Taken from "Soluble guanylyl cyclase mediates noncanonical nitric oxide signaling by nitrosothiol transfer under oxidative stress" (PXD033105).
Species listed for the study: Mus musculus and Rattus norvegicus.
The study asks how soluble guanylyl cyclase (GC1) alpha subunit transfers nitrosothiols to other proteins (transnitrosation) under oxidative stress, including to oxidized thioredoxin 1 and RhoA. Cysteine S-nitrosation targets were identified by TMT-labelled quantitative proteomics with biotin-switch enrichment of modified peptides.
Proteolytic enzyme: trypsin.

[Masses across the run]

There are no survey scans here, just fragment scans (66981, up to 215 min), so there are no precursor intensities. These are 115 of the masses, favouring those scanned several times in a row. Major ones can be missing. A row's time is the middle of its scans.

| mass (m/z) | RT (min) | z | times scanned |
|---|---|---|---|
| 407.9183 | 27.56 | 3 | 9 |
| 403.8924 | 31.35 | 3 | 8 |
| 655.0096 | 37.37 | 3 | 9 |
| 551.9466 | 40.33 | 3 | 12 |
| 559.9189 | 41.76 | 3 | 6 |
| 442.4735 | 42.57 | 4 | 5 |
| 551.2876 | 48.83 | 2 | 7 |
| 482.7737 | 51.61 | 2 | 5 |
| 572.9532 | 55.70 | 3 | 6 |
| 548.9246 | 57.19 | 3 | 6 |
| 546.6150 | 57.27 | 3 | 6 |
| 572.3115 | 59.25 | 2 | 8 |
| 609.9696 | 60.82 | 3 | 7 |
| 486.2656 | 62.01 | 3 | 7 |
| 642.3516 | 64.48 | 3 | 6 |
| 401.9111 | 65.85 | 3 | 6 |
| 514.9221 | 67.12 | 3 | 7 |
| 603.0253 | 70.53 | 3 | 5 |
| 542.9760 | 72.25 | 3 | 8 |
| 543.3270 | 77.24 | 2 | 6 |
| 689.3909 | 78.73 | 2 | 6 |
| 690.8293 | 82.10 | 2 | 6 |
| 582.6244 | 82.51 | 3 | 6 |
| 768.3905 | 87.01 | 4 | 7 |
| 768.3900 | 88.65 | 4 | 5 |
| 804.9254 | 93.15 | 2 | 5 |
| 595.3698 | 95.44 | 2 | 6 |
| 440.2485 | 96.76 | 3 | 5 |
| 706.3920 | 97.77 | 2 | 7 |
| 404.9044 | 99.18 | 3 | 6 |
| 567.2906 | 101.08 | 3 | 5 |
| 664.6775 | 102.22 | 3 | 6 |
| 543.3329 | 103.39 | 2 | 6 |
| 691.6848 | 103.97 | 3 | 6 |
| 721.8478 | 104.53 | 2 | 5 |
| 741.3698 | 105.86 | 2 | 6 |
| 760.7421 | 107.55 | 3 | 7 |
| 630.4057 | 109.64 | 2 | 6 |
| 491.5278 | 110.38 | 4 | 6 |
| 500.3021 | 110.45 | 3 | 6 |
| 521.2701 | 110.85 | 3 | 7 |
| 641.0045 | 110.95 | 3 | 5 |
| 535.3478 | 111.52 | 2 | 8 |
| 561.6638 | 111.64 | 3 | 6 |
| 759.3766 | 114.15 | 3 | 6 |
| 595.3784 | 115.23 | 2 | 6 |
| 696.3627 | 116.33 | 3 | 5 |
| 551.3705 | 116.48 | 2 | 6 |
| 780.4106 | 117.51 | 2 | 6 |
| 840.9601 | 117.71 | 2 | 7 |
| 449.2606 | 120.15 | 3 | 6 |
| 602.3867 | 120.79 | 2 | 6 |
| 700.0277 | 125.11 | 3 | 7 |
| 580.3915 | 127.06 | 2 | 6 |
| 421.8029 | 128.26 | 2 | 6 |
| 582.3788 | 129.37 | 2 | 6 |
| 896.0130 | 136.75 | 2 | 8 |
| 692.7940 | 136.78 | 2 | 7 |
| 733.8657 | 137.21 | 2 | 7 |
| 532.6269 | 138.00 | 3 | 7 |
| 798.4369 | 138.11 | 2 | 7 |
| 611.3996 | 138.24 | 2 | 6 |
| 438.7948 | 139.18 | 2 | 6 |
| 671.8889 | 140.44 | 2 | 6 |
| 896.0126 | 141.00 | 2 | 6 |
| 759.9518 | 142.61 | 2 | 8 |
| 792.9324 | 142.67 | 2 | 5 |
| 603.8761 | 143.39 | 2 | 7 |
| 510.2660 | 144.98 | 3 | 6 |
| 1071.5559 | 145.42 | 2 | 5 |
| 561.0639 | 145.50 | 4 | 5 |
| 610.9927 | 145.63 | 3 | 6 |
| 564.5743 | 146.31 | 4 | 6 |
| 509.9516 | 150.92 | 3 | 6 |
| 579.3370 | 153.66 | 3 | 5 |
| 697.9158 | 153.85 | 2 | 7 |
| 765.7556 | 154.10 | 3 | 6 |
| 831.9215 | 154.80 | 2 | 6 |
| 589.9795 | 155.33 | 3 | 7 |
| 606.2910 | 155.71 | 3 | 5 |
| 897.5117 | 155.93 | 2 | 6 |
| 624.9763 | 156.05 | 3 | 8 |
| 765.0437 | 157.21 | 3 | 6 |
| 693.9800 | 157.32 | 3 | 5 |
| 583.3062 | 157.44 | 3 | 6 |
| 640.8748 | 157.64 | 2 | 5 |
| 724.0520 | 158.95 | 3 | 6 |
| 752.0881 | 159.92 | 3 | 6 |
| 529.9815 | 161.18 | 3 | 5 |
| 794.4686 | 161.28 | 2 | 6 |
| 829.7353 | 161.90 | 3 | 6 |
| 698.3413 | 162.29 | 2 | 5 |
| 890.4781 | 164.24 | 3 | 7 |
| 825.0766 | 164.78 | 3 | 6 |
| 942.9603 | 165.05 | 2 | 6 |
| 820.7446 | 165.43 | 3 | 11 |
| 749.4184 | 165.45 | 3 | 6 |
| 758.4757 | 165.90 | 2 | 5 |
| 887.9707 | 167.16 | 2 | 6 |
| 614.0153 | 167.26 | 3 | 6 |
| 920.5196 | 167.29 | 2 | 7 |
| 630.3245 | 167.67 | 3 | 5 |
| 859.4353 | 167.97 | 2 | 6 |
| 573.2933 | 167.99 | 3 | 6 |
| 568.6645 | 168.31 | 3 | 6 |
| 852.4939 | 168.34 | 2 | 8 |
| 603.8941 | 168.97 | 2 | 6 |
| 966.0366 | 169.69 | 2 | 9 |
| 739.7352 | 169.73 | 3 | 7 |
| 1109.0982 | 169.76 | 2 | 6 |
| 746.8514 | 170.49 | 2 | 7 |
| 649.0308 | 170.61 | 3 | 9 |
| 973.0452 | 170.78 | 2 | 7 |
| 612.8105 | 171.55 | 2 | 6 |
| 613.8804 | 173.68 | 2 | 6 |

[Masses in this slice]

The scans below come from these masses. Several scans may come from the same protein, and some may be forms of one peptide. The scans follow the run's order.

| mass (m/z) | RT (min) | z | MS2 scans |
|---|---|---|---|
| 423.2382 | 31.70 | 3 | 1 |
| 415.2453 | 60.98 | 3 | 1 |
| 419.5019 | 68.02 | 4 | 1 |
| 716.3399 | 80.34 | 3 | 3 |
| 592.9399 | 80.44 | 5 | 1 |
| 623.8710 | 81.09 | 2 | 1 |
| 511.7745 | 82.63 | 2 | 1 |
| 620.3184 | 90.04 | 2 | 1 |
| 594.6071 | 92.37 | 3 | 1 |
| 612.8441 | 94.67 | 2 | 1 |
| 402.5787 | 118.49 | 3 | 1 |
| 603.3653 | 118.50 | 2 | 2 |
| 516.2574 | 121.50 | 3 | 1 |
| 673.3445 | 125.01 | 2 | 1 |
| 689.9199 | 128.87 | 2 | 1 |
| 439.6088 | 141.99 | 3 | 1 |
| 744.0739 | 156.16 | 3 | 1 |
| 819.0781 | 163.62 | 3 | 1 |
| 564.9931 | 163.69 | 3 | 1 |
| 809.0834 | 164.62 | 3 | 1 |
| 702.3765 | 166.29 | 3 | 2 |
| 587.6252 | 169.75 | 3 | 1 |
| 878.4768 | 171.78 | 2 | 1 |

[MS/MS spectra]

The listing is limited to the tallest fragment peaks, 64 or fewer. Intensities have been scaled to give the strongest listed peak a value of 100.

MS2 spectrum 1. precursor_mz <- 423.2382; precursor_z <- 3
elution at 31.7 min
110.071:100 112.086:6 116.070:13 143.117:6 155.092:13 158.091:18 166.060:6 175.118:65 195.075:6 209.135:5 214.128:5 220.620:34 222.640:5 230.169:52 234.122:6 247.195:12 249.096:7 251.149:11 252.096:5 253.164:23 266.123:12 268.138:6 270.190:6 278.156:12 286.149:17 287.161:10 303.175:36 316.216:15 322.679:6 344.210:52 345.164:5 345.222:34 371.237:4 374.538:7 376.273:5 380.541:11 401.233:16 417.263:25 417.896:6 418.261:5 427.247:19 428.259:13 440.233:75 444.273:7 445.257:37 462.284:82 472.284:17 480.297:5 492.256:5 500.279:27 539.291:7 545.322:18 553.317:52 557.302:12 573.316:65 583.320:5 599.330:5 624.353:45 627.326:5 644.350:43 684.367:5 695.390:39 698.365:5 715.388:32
What each peak is:
110.071,imm H
112.086,imm R-NH3
158.091,y1-NH3
175.118,y1
220.620,y3(2+)
230.169,whole tag
251.149,internal LH
266.123,internal HQ
286.149,y2-NH3
303.175,y2
316.216,a1
344.210,b1
417.263,a2
427.247,b2-H2O
440.233,y3
445.257,b2
545.322,a3
553.317,y4
573.316,b3
624.353,y5
627.326,b4-NH3
644.350,b4
695.390,y6
698.365,b5-NH3
715.388,b5
Putative peptide: [TMT6plex]-NTQAALHQR [0.99]
Protein: Early endosome antigen 1 (Eea1, A0A8I6AIN6, Rattus norvegicus)

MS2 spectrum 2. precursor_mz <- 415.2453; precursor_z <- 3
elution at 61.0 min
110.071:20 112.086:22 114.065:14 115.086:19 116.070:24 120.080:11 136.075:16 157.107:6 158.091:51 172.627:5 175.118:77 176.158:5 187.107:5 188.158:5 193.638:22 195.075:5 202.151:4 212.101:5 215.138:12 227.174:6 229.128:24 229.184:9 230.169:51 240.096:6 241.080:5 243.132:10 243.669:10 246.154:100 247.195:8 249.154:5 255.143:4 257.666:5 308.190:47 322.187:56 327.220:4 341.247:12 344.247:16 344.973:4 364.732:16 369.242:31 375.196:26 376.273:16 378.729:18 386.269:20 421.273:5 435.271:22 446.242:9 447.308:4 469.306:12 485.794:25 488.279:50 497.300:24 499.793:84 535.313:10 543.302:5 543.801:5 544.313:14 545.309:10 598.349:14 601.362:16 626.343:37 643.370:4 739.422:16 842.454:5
What each peak is:
112.086,imm R-NH3
157.107,y1-H2O
158.091,y1-NH3
175.118,y1
193.638,b1(2+)
215.138,internal EL-CO
227.174,internal LL
229.128,y2-NH3
230.169,whole tag
243.132,internal EL
246.154,y2
249.154,b2-NH3(2+)
257.666,b2(2+)
322.187,b3(2+)
375.196,y3
378.729,b4(2+)
386.269,b1
435.271,b5(2+)
488.279,y4
497.300,b2-NH3
499.793,b6(2+)
535.313,b7(2+)
601.362,y5
626.343,b3-NH3
643.370,b3
739.422,b4-NH3
Putative peptide: [TMT6plex]-RQELLEAR [0.99]
Protein: Serine/threonine-protein kinase tousled-like 1 (Tlk1, Q8C0V0, Mus musculus) (or a close relative)

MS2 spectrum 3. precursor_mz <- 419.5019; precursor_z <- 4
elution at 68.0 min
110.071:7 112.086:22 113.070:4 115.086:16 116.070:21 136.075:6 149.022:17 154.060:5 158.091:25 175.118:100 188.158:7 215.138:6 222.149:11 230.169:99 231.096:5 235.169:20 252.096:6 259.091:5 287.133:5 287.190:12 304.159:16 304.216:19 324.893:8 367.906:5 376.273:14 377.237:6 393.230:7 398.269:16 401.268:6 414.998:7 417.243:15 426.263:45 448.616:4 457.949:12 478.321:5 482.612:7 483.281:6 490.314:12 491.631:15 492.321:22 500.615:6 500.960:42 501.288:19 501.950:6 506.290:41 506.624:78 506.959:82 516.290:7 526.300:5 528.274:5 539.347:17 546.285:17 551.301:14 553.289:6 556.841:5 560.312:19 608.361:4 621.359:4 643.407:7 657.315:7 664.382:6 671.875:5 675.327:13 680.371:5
What each peak is:
112.086,imm R-NH3
158.091,y1-NH3
175.118,y1
222.149,b2(2+)
230.169,whole tag
231.096,internal EE-CO
259.091,internal EE
287.133,y2-NH3
287.190,b1
304.159,y2
377.237,b6(3+)
414.998,precursor-H2O(4+)
417.243,y3
426.263,b2-NH3
457.949,b8(3+)
492.321,b5-NH3(2+)
500.960,b9(3+)
528.274,y4-H2O
539.347,b3-NH3
546.285,y4
551.301,y7-H2O(2+)
556.841,b6-NH3(2+)
560.312,y7(2+)
621.359,b7-NH3(2+)
643.407,b4
657.315,y5-H2O
675.327,y5
Putative peptide: [TMT6plex]-GRLSK[TMT6plex]EEIER [0.99]
Protein: Heat shock 70 kDa protein 1B (Hspa1b, P0DMW1, Rattus norvegicus) (or a close relative)

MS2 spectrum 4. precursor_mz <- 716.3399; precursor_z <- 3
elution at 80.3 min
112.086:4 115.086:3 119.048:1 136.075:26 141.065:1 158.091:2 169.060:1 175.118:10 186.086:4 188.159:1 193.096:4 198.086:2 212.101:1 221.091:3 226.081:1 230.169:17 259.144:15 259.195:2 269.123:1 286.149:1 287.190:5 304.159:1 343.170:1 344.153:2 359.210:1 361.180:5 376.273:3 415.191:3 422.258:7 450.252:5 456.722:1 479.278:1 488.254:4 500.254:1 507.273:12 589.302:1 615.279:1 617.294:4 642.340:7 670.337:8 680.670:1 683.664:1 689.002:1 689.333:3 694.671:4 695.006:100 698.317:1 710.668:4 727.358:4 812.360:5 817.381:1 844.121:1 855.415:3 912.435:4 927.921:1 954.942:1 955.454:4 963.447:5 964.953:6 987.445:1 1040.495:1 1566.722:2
What each peak is:
112.086,imm R-NH3
136.075,imm Y
158.091,y1-NH3
175.118,y1
186.086,internal GAG
230.169,whole tag
259.144,y4(2+)
259.195,a1
286.149,y2-H2O
287.190,b1
304.159,y2
343.170,y3-H2O
344.153,y3-NH3
361.180,y3
422.258,a2
450.252,b2
479.278,a3
500.254,y4-NH3
507.273,b3
615.279,y5-NH3
642.340,a4
670.337,b4
695.006,precursor-CH4SO(3+)
710.668,precursor-NH3(3+)
727.358,b5
812.360,y15-NH3(2+)
855.415,b6
912.435,b7
1040.495,b9
1566.722,b14-CH4SO
Putative peptide: [TMT6plex]-GYGYGQGAGTLNM[Oxidation]DRGER [0.99]
Protein: Cysteine and glycine-rich protein 2 (Csrp2, Q62908, Rattus norvegicus)

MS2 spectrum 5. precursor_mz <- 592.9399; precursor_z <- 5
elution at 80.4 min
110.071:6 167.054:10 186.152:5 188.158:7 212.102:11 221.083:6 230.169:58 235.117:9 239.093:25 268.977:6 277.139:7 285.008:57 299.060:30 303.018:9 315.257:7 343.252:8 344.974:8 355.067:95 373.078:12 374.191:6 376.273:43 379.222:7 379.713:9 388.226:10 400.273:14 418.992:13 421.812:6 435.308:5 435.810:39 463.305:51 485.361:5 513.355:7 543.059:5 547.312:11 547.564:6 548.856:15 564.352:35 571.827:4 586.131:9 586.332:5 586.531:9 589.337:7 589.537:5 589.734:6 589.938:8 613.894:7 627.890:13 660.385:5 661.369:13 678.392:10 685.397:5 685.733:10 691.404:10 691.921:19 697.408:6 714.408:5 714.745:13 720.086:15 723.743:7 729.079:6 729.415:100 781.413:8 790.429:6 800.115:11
What each peak is:
110.071,imm H
212.102,internal NP
230.169,whole tag
235.117,internal PH
315.257,a1
343.252,b1
376.273,y1
379.222,y5-H2O(2+)
379.713,y5-NH3(2+)
388.226,y5(2+)
400.273,b2
435.810,b4(2+)
463.305,y2
485.361,a3
513.355,b3
548.856,b6(2+)
564.352,y3
589.337,precursor-H2O(5+)
589.537,precursor-NH3(5+)
589.734,precursor-NH3(5+) M+1
589.938,precursor-NH3(5+) M+2
627.890,b8(2+)
660.385,y4-H2O
661.369,y4-NH3
678.392,y4
691.404,b15(3+)
691.921,b9(2+)
729.415,b16(3+)
781.413,y12-NH3(2+)
Putative peptide: [TMT6plex]-LGIK[TMT6plex]PESAQPHRPTTNPNTSK[TMT6plex] [0.99]
Protein: Cysteine and glycine-rich protein 2 (Csrp2, Q62908, Rattus norvegicus)

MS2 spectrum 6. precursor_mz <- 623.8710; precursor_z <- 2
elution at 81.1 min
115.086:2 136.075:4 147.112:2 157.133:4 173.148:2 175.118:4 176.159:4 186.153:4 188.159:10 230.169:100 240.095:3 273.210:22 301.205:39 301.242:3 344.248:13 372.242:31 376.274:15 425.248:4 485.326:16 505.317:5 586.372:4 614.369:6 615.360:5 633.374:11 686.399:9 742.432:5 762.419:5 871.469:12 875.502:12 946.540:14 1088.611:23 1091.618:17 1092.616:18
What each peak is:
230.169,whole tag
273.210,a1
301.205,b1
344.248,a2
372.242,b2
376.274,y1
485.326,b3
505.317,y2
586.372,a4
614.369,b4
615.360,precursor-NH3(2+)
633.374,y3
742.432,b5
762.419,y4
871.469,b6
875.502,y5
946.540,y6
Putative peptide: [TMT6plex]-AALEQEK[TMT6plex] [0.99]
Protein: Early endosome antigen 1 (Eea1, A0A8I6AIN6, Rattus norvegicus)

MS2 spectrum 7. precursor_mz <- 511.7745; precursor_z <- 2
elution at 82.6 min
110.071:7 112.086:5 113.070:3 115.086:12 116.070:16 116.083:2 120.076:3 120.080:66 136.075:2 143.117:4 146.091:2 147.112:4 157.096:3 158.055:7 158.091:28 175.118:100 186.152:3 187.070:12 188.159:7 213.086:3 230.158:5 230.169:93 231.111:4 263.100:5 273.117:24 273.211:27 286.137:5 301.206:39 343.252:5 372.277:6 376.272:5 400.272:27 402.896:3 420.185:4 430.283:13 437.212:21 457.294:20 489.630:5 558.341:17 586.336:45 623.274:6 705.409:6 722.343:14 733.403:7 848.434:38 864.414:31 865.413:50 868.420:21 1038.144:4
What each peak is:
112.086,imm R-NH3
120.080,imm F
157.096,internal VG
158.091,y1-NH3
175.118,y1
187.070,internal GE
230.169,whole tag
263.100,internal FD
273.117,y2-NH3
273.211,a1
286.137,internal VGE
301.206,b1
372.277,a2
400.272,b2
420.185,y3-NH3
437.212,y3
457.294,b3
558.341,a4
586.336,b4
623.274,y5
705.409,a5
722.343,y6
733.403,b5
848.434,b6
Putative peptide: [TMT6plex]-AVGEFDR [0.99]
Protein: UDP-N-acetylglucosamine pyrophosphorylase 1 (Uap1, D3ZF39, Rattus norvegicus)

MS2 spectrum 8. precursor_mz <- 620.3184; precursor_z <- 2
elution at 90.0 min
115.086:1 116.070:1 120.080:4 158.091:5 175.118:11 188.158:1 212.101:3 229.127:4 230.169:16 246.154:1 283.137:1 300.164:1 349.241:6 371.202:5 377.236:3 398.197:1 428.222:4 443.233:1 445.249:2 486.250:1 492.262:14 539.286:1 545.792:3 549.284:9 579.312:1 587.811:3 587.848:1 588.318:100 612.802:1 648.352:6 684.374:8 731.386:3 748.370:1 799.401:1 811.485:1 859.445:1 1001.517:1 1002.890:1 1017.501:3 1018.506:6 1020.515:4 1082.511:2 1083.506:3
What each peak is:
120.080,imm F
158.091,y1-NH3
175.118,y1
229.127,y2-NH3
230.169,whole tag
246.154,y2
300.164,y3-NH3
349.241,a1
377.236,b1
428.222,y4-NH3
445.249,y4
492.262,b2
549.284,b3
588.318,precursor-CH4SO(2+)
648.352,b4
684.374,y7-CH4SO
731.386,b5-CH4SO
748.370,y7
799.401,y8-CH4SO
859.445,b6-CH4SO
1001.517,b8-CH4SO
Putative peptide: [TMT6plex]-FDGVM[Oxidation]QAAR [0.99]
Protein: Hydroxymethylglutaryl-CoA lyase, mitochondrial (Hmgcl, P97519, Rattus norvegicus)

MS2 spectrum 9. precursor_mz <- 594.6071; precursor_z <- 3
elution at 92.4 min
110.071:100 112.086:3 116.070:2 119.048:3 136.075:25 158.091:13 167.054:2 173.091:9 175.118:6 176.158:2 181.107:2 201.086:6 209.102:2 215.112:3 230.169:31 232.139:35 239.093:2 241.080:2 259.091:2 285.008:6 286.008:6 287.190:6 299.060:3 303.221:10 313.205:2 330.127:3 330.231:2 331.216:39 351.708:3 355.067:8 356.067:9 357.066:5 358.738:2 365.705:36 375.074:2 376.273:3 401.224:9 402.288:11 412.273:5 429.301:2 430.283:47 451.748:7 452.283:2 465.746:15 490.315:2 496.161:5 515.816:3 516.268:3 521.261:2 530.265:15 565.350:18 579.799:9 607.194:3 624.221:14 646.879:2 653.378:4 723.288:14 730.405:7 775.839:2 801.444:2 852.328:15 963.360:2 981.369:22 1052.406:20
What each peak is:
110.071,imm H
112.086,imm R-NH3
136.075,imm Y
158.091,y1-NH3
173.091,internal AE-CO
175.118,y1
181.107,internal HA-CO
201.086,internal AE
209.102,internal HA
215.112,y2-NH3
230.169,whole tag
232.139,y2
241.080,internal EE-H2O
259.091,internal EE
303.221,a1
330.127,internal AEE
331.216,b1
365.705,b4(2+)
401.224,b5(2+)
402.288,a2
412.273,b2-H2O
430.283,b2
465.746,b6(2+)
496.161,y4
521.261,b7-H2O(2+)
530.265,b7(2+)
565.350,a3
579.799,b8(2+)
607.194,y5-NH3
624.221,y5
723.288,y6
730.405,b4
775.839,b11(2+)
801.444,b5
852.328,y7
963.360,y8-H2O
981.369,y8
1052.406,y9
Putative peptide: [TMT6plex]-TVYHAEEVQC[Methylthio]DGR [0.99]
Protein: Cysteine and glycine-rich protein 2 (Csrp2, Q62908, Rattus norvegicus)

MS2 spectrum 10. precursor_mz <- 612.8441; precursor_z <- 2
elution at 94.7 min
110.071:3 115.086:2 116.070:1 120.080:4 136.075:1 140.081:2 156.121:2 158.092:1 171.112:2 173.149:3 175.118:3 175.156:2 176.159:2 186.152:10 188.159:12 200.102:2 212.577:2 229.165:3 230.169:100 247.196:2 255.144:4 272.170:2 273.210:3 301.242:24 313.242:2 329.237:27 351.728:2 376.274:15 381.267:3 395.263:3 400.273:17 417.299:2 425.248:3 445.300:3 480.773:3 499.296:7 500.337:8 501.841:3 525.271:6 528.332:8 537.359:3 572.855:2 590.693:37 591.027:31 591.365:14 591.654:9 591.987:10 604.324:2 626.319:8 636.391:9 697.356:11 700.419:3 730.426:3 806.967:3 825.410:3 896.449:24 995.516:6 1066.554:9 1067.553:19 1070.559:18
What each peak is:
230.169,whole tag
301.242,a1
329.237,b1
376.274,y1
400.273,b2
500.337,a3
525.271,y2
528.332,b3
604.324,precursor-NH3(2+)
626.319,y3
697.356,y4
700.419,b5
825.410,y5
896.449,y6
Putative peptide: [TMT6plex]-VAQATC[Methylthio]K[TMT6plex] [0.99]
Protein: Hydroxymethylglutaryl-CoA lyase, mitochondrial (Hmgcl, P97519, Rattus norvegicus)

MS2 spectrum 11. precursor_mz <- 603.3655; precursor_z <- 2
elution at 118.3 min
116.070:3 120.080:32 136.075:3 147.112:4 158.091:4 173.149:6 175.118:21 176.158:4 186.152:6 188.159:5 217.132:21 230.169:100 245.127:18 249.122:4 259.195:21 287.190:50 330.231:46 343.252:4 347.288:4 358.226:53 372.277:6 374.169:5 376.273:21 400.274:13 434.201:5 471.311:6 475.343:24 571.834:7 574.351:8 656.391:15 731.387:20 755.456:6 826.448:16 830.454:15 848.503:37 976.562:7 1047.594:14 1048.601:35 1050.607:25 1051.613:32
What each peak is:
120.080,imm F
217.132,internal PF-CO
230.169,whole tag
245.127,internal PF
259.195,a1
287.190,b1
330.231,a2
358.226,b2
374.169,internal PFE
376.273,y1
475.343,y2
731.387,b5
830.454,b6
848.503,y5
Putative peptide: [TMT6plex]-GAPFEVK[TMT6plex] [0.75]
Protein: Aminoacyl tRNA synthase complex-interacting multifunctional protein 1 (Aimp1, P31230, Mus musculus), if the peptide is right

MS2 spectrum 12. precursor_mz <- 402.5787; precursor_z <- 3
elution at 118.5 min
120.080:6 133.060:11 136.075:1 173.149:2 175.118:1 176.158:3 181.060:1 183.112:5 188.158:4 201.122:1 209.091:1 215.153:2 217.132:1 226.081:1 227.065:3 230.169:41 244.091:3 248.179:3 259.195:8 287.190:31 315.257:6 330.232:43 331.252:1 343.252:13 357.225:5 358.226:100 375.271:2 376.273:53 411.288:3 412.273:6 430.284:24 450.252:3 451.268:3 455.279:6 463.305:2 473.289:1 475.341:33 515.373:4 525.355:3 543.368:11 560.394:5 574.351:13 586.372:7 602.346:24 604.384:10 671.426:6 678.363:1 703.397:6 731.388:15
What each peak is:
120.080,imm F
230.169,whole tag
259.195,a1
287.190,b1
330.232,a2
358.226,b2
376.273,y1
451.268,y6-H2O(2+)
455.279,b3
475.341,y2
574.351,a4
586.372,y3-H2O
602.346,b4
604.384,y3
703.397,a5
731.388,b5
Putative peptide: [TMT6plex]-GAPFEVK[TMT6plex] [0.99]
Protein: Aminoacyl tRNA synthase complex-interacting multifunctional protein 1 (Aimp1, P31230, Mus musculus)

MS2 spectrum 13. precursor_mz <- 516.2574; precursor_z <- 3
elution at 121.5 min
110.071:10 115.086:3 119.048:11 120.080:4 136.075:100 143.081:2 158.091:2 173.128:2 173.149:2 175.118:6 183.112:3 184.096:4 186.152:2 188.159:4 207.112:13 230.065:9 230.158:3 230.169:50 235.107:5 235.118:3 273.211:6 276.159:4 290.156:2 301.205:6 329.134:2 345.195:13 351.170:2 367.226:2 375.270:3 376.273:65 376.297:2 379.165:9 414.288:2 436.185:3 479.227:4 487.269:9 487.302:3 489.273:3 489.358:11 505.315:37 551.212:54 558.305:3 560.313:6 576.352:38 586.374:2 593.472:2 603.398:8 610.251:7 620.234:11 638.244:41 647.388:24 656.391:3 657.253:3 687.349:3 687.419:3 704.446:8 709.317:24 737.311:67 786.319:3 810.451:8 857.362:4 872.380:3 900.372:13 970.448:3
What each peak is:
115.086,internal AA-CO
136.075,imm Y
143.081,internal AA
207.112,internal YA-CO
230.169,whole tag
235.107,internal YA
351.170,a1
376.273,y1
379.165,b1
436.185,b2
487.302,y2-H2O
505.315,y2
551.212,b3
576.352,y3
610.251,a4
620.234,b4-H2O
638.244,b4
647.388,y4
709.317,a5
737.311,b5
810.451,y5
872.380,a6
900.372,b6
Putative peptide: [TMT6plex]-C[Methylthio]GDSVYAAEK[TMT6plex] [0.99]
Protein: Cysteine and glycine-rich protein 2 (Csrp2, Q62908, Rattus norvegicus)

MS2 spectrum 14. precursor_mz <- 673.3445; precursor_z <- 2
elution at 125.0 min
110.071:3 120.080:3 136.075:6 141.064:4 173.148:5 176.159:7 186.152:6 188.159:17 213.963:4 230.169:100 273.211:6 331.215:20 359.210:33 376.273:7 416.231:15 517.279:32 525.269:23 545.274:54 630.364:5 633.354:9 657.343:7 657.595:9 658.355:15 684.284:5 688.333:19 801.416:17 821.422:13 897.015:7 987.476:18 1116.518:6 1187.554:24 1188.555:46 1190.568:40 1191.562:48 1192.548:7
What each peak is:
136.075,imm Y
230.169,whole tag
331.215,a1
359.210,b1
376.273,y1
416.231,b2
517.279,a3
525.269,y2
545.274,b3
630.364,a4
658.355,b4
688.333,y3
801.416,y4
821.422,b5
987.476,y6
Putative peptide: [TMT6plex]-EGEIYC[Methylthio]K[TMT6plex] [0.99]
Protein: Cysteine and glycine-rich protein 2 (Csrp2, Q62908, Rattus norvegicus)

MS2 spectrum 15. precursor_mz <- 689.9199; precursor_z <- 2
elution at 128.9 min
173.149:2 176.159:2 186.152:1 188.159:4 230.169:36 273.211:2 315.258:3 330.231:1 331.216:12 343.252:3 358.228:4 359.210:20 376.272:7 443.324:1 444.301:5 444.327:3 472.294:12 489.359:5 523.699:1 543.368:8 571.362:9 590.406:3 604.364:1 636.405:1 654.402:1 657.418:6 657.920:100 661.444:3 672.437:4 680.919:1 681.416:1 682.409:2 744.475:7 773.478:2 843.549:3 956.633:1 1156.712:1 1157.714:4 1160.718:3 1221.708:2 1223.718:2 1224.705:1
What each peak is:
230.169,whole tag
331.216,a1
359.210,b1
376.272,y1
444.301,a2
472.294,b2
489.359,y2
543.368,a3
571.362,b3
590.406,y3
654.402,b4-CH4SO
657.920,precursor-CH4SO(2+)
661.444,y4
680.919,precursor-H2O(2+)
681.416,precursor-NH3(2+)
744.475,y5-CH4SO
843.549,y6-CH4SO
956.633,y7-CH4SO
Putative peptide: [TMT6plex]-ELVM[Oxidation]ATLK[TMT6plex] [0.99]
Protein: Ubiquinol-cytochrome-c reductase complex assembly factor 3 (Uqcc3, P0CD94, Rattus norvegicus)

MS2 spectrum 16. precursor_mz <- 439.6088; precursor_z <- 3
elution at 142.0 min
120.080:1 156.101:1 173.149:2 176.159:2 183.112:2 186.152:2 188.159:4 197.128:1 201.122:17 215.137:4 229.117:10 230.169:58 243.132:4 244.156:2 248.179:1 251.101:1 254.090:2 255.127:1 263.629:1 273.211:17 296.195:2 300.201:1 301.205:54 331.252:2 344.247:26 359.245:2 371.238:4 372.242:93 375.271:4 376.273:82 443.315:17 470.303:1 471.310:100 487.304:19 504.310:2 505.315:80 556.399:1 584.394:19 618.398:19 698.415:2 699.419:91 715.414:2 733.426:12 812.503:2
What each peak is:
201.122,internal LD-CO
215.137,internal LE-CO
229.117,internal LD
230.169,whole tag
243.132,internal LE
244.156,y2-H2O(2+)
273.211,a1
301.205,b1
344.247,a2
359.245,y1-NH3
372.242,b2
376.273,y1
443.315,a3
471.310,b3
487.304,y2-H2O
505.315,y2
556.399,a4
584.394,b4
618.398,y3
699.419,b5
715.414,y4-H2O
733.426,y4
812.503,b6
Putative peptide: [TMT6plex]-AAVLDLEK[TMT6plex] [0.99]
Protein: Early endosome antigen 1 (Eea1, A0A8I6AIN6, Rattus norvegicus)

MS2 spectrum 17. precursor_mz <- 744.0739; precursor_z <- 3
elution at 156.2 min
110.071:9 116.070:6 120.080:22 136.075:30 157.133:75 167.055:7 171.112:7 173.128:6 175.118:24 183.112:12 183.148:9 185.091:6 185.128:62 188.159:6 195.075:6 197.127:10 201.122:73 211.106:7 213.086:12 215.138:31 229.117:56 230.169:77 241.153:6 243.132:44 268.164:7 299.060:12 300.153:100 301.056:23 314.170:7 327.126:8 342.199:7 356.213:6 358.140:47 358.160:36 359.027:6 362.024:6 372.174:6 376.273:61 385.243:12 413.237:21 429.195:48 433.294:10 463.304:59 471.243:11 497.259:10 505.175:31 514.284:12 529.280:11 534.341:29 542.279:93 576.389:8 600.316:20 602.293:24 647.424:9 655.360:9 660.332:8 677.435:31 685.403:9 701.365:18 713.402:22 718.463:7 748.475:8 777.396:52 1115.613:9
What each peak is:
230.169,whole tag
376.273,y1
463.304,y2
529.280,b3-CH4SO
534.341,y3
600.316,b4-CH4SO
647.424,y4
713.402,b5-CH4SO
718.463,y5
777.396,b5
1115.613,y10
Putative peptide: [TMT6plex]-M[Oxidation]SEALPLGAPDGGAALASK[TMT6plex] [0.90]
Protein: Runt-related transcription factor 1 (Runx1, Q63046, Rattus norvegicus)

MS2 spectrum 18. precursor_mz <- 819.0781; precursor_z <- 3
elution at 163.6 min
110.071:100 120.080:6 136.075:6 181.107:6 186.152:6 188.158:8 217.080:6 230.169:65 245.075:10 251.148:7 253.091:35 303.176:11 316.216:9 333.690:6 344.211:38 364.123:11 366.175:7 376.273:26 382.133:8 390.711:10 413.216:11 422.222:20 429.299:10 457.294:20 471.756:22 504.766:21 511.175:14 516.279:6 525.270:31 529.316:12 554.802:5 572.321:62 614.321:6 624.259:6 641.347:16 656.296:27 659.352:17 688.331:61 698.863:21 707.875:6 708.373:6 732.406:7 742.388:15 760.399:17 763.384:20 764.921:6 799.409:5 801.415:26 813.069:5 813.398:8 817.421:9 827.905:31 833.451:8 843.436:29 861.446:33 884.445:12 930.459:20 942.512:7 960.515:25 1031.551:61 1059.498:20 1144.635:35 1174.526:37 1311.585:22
What each peak is:
110.071,imm H
136.075,imm Y
217.080,internal DE-CO
230.169,whole tag
245.075,internal DE
251.148,internal IH
253.091,internal HD
316.216,a1
344.211,b1
364.123,internal HDE-H2O
366.175,internal IHD
376.273,y1
382.133,internal HDE
429.299,a2
457.294,b2
511.175,internal HDEE
525.270,y2
572.321,b3
641.347,b10(2+)
656.296,y8(2+)
659.352,b4
688.331,y3
698.863,b11(2+)
732.406,a5
742.388,b5-H2O
760.399,b5
763.384,b12(2+)
801.415,y4
813.069,precursor-H2O(3+)
813.398,precursor-NH3(3+)
827.905,b13(2+)
833.451,a6
843.436,b6-H2O
861.446,b6
884.445,b14(2+)
930.459,y5
942.512,b7-H2O
960.515,b7
1031.551,b8
1059.498,y6
1144.635,b9
1174.526,y7
1311.585,y8
Putative peptide: [TMT6plex]-NLDSTTVAIHDEEIYC[Methylthio]K[TMT6plex] [0.99]
Protein: Cysteine and glycine-rich protein 2 (Csrp2, Q62908, Rattus norvegicus)

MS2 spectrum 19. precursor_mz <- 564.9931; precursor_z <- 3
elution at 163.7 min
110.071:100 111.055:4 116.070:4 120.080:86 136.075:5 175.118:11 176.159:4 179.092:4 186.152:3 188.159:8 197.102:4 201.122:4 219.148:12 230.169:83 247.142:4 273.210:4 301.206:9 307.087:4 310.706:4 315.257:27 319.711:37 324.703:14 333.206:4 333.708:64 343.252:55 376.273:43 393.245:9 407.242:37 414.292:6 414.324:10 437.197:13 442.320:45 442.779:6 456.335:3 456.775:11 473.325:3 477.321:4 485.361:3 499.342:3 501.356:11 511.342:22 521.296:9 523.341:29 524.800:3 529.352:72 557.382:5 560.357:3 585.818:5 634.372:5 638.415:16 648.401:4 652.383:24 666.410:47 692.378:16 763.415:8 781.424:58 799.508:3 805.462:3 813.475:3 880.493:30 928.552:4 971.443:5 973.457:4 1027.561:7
What each peak is:
110.071,imm H
120.080,imm F
219.148,internal FV-CO
230.169,whole tag
247.142,internal FV
315.257,a1
324.703,b4-H2O(2+)
333.708,b4(2+)
343.252,b1
376.273,y1
407.242,b5(2+)
414.324,a2
442.320,b2
456.775,b6(2+)
501.356,a3
511.342,b3-H2O
521.296,b7(2+)
523.341,y2
529.352,b3
585.818,b8(2+)
634.372,y3-H2O
638.415,a4
648.401,b4-H2O
652.383,y3
666.410,b4
763.415,y4-H2O
781.424,y4
813.475,b5
880.493,y5
1027.561,y6
Putative peptide: [TMT6plex]-LVSHFVEEFK[TMT6plex] [0.99]
Protein: Heat shock 70 kDa protein 1B (Hspa1b, P0DMW1, Rattus norvegicus) (or a close relative)

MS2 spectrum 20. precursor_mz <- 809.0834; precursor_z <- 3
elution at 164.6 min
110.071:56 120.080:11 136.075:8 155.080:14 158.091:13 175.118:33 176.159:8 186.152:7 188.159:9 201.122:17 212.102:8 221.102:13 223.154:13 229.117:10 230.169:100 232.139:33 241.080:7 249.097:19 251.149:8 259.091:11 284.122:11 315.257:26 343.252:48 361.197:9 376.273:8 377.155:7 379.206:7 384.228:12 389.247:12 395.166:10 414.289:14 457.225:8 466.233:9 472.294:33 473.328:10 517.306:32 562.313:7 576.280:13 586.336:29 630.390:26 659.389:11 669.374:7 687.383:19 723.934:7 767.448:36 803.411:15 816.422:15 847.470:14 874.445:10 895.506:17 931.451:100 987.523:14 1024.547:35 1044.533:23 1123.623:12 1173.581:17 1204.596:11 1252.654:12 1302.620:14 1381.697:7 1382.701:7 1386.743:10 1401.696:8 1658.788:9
What each peak is:
110.071,imm H
158.091,y1-NH3
175.118,y1
201.122,internal DI-CO
223.154,internal HI-CO
229.117,internal DI
230.169,whole tag
241.080,internal EE-H2O
251.149,internal HI
259.091,internal EE
315.257,a1
343.252,b1
377.155,internal EQH-H2O
379.206,internal QHI
384.228,y6(2+)
389.247,y3
395.166,internal EQH
472.294,b2
517.306,y4
562.313,y9(2+)
586.336,b3
630.390,y5
659.389,a4
669.374,b4-H2O
687.383,b4
767.448,y6
803.411,precursor-NH3(3+)
816.422,b5
895.506,y7
931.451,b6
1024.547,y8
1044.533,b7
1123.623,y9
1173.581,b8
1252.654,y10
1302.620,b9
1381.697,y11
1382.701,y11 M+1
1401.696,b10
1658.788,b12
Putative peptide: [TMT6plex]-LENTEDIEEVEQHIQTIR [0.99]
Protein: Lysosomal cobalamin transport escort protein LMBD1 (Lmbrd1, Q6AZ61, Rattus norvegicus)

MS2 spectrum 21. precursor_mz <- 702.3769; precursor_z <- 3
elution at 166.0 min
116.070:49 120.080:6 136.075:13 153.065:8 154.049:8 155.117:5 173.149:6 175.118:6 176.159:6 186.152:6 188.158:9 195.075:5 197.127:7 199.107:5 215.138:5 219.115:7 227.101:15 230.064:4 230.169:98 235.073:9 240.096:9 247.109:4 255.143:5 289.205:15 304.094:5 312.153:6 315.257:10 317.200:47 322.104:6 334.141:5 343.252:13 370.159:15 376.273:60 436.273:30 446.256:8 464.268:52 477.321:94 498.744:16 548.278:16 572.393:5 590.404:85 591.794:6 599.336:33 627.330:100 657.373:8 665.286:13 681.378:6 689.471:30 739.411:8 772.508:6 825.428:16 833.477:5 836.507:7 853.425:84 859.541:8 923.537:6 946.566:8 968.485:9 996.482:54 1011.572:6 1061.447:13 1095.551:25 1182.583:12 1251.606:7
What each peak is:
120.080,imm F
136.075,imm Y
197.127,internal LT-H2O
199.107,internal PE-CO
215.138,internal LT
219.115,internal M[Oxidation]V-CO
227.101,internal PE
230.169,whole tag
235.073,internal SM[Oxidation]
247.109,internal M[Oxidation]V
289.205,a1
304.094,internal SSM[Oxidation]-H2O
317.200,b1
322.104,internal SSM[Oxidation]
334.141,internal SM[Oxidation]V
376.273,y1
436.273,a2
446.256,b2-H2O
464.268,b2
477.321,y2
572.393,y3-H2O
590.404,y3
599.336,a3
627.330,b3
689.471,y4
772.508,y5-CH4SO
825.428,a5
836.507,y5
853.425,b5
859.541,y6-CH4SO
923.537,y6
946.566,y7-CH4SO
1095.551,b7
1182.583,b8
1251.606,b9-H2O
Putative peptide: [TMT6plex]-SFYPEEISSM[Oxidation]VLTK[TMT6plex] [0.99]
Protein: Heat shock 70 kDa protein 1B (Hspa1b, P0DMW1, Rattus norvegicus)

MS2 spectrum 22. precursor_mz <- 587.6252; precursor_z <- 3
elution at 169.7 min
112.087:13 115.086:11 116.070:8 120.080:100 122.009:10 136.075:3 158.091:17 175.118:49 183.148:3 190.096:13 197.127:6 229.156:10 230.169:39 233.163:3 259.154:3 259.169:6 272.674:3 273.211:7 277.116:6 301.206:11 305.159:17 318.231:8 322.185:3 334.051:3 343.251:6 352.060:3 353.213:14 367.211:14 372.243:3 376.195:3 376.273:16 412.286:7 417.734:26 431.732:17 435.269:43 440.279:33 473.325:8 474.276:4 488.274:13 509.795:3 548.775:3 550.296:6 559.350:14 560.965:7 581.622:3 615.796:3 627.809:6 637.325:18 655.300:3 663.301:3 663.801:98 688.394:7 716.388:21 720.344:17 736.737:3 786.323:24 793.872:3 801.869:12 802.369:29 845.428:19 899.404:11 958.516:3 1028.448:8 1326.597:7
What each peak is:
112.087,imm R-NH3
120.080,imm F
158.091,y1-NH3
175.118,y1
229.156,b2(2+)
230.169,whole tag
273.211,a1
277.116,internal FE
301.206,b1
305.159,y2-NH3
322.185,y2
334.051,internal C[Methylthio]SD-H2O
352.060,internal C[Methylthio]SD
367.211,b4(2+)
431.732,b5(2+)
435.269,y3
440.279,b2-NH3
488.274,b6(2+)
550.296,y4
581.622,precursor-H2O(3+)
637.325,y5
663.801,b9(2+)
716.388,b4-NH3
720.344,b10(2+)
786.323,y6
793.872,b11(2+)
845.428,b5-NH3
899.404,y7
958.516,b6-NH3
1028.448,y8
1326.597,b9
Putative peptide: [TMT6plex]-ARFEELC[Methylthio]SDLFR [0.99]
Protein: Heat shock 70 kDa protein 1B (Hspa1b, P0DMW1, Rattus norvegicus) (or a close relative)

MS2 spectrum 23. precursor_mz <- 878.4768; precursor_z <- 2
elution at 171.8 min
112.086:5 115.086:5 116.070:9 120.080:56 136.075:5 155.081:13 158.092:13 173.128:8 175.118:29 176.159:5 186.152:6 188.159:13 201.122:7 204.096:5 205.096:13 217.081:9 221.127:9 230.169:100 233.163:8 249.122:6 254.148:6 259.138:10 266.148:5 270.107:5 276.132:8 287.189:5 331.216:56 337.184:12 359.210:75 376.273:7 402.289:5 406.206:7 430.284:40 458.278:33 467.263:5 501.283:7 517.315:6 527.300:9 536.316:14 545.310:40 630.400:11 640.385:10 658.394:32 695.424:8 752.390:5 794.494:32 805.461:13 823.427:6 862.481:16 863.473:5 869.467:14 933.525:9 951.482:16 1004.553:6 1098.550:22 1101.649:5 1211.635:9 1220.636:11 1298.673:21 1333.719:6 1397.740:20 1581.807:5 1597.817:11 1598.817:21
What each peak is:
112.086,imm R-NH3
120.080,imm F
158.092,y1-NH3
173.128,internal SI-CO
175.118,y1
201.122,internal SI
205.096,internal FG
217.081,internal SE
221.127,internal FT-CO
230.169,whole tag
249.122,internal FT
259.138,y2-NH3
276.132,internal FGA
331.216,a1
359.210,b1
406.206,y3-NH3
430.284,a2
458.278,b2
517.315,a3
527.300,b3-H2O
536.316,y4
545.310,b3
630.400,a4
640.385,b4-H2O
658.394,b4
752.390,y6
805.461,b5
823.427,y7
862.481,b6
869.467,precursor-H2O(2+)
933.525,b7
951.482,y9
1004.553,b8
1098.550,y10
1211.635,y11
1220.636,b10
1298.673,y12
1333.719,b11
1397.740,y13
Putative peptide: [TMT6plex]-EVSIFGAASELFTR [0.99]
Protein: Hydroxymethylglutaryl-CoA lyase, mitochondrial (Hmgcl, P97519, Rattus norvegicus)

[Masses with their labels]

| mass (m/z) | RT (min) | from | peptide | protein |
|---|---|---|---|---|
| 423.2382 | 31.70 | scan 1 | [TMT6plex]-NTQAALHQR | Eea1 |
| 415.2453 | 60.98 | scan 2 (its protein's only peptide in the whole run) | [TMT6plex]-RQELLEAR | Tlk1 (or a close relative) (rests on one peptide) |
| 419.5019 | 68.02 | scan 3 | [TMT6plex]-GRLSK[TMT6plex]EEIER | Hspa1b (or a close relative) |
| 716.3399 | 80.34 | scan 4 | [TMT6plex]-GYGYGQGAGTLNM[Oxidation]DRGER | Csrp2 |
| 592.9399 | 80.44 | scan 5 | [TMT6plex]-LGIK[TMT6plex]PESAQPHRPTTNPNTSK[TMT6plex] | Csrp2 |
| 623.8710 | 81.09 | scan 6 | [TMT6plex]-AALEQEK[TMT6plex] | Eea1 |
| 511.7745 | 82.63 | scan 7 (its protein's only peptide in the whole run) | [TMT6plex]-AVGEFDR | Uap1 (rests on one peptide) |
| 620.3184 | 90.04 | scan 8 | [TMT6plex]-FDGVM[Oxidation]QAAR | Hmgcl |
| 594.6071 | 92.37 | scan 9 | [TMT6plex]-TVYHAEEVQC[Methylthio]DGR | Csrp2 |
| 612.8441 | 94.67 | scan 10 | [TMT6plex]-VAQATC[Methylthio]K[TMT6plex] | Hmgcl |
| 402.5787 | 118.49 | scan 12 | [TMT6plex]-GAPFEVK[TMT6plex] | Aimp1 |
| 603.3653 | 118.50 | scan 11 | [TMT6plex]-GAPFEVK[TMT6plex] (uncertain) | Aimp1, if the peptide is right |
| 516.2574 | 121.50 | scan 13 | [TMT6plex]-C[Methylthio]GDSVYAAEK[TMT6plex] | Csrp2 |
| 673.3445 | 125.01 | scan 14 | [TMT6plex]-EGEIYC[Methylthio]K[TMT6plex] | Csrp2 |
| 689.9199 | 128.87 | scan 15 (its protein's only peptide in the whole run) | [TMT6plex]-ELVM[Oxidation]ATLK[TMT6plex] | Uqcc3 (rests on one peptide) |
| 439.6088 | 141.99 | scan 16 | [TMT6plex]-AAVLDLEK[TMT6plex] | Eea1 |
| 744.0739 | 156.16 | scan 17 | [TMT6plex]-M[Oxidation]SEALPLGAPDGGAALASK[TMT6plex] | Runx1 |
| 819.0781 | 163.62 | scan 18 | [TMT6plex]-NLDSTTVAIHDEEIYC[Methylthio]K[TMT6plex] | Csrp2 |
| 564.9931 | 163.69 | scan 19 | [TMT6plex]-LVSHFVEEFK[TMT6plex] | Hspa1b (or a close relative) |
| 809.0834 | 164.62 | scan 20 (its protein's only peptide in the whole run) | [TMT6plex]-LENTEDIEEVEQHIQTIR | Lmbrd1 (rests on one peptide) |
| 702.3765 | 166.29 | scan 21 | [TMT6plex]-SFYPEEISSM[Oxidation]VLTK[TMT6plex] | Hspa1b |
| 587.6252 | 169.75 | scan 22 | [TMT6plex]-ARFEELC[Methylthio]SDLFR | Hspa1b (or a close relative) |
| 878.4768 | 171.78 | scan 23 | [TMT6plex]-EVSIFGAASELFTR | Hmgcl |

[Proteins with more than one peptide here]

- Scans 1, 6 and 16: 3 peptides of Early endosome antigen 1 (Eea1, A0A8I6AIN6, Rattus norvegicus). These scans cover residues 481-489, 1032-1039 and 1331-1337 of its 1558 residues.
- Scans 3, 19, 21 and 22: 4 peptides of Heat shock 70 kDa protein 1B (Hspa1b, P0DMW1, Rattus norvegicus). These scans cover residues 113-126, 237-246, 300-311 and 508-517 of its 641 residues. 3 of the peptides could also come from a close relative.
- Scans 4, 5, 9, 13, 14 and 18: 6 peptides of Cysteine and glycine-rich protein 2 (Csrp2, Q62908, Rattus norvegicus). These scans cover residues 16-28, 43-59, 70-108, 122-131 and 162-168 of its 193 residues.
- Scans 8, 10 and 23: 3 peptides of Hydroxymethylglutaryl-CoA lyase, mitochondrial (Hmgcl, P97519, Rattus norvegicus). These scans cover residues 123-136, 150-158 and 318-324 of its 325 residues.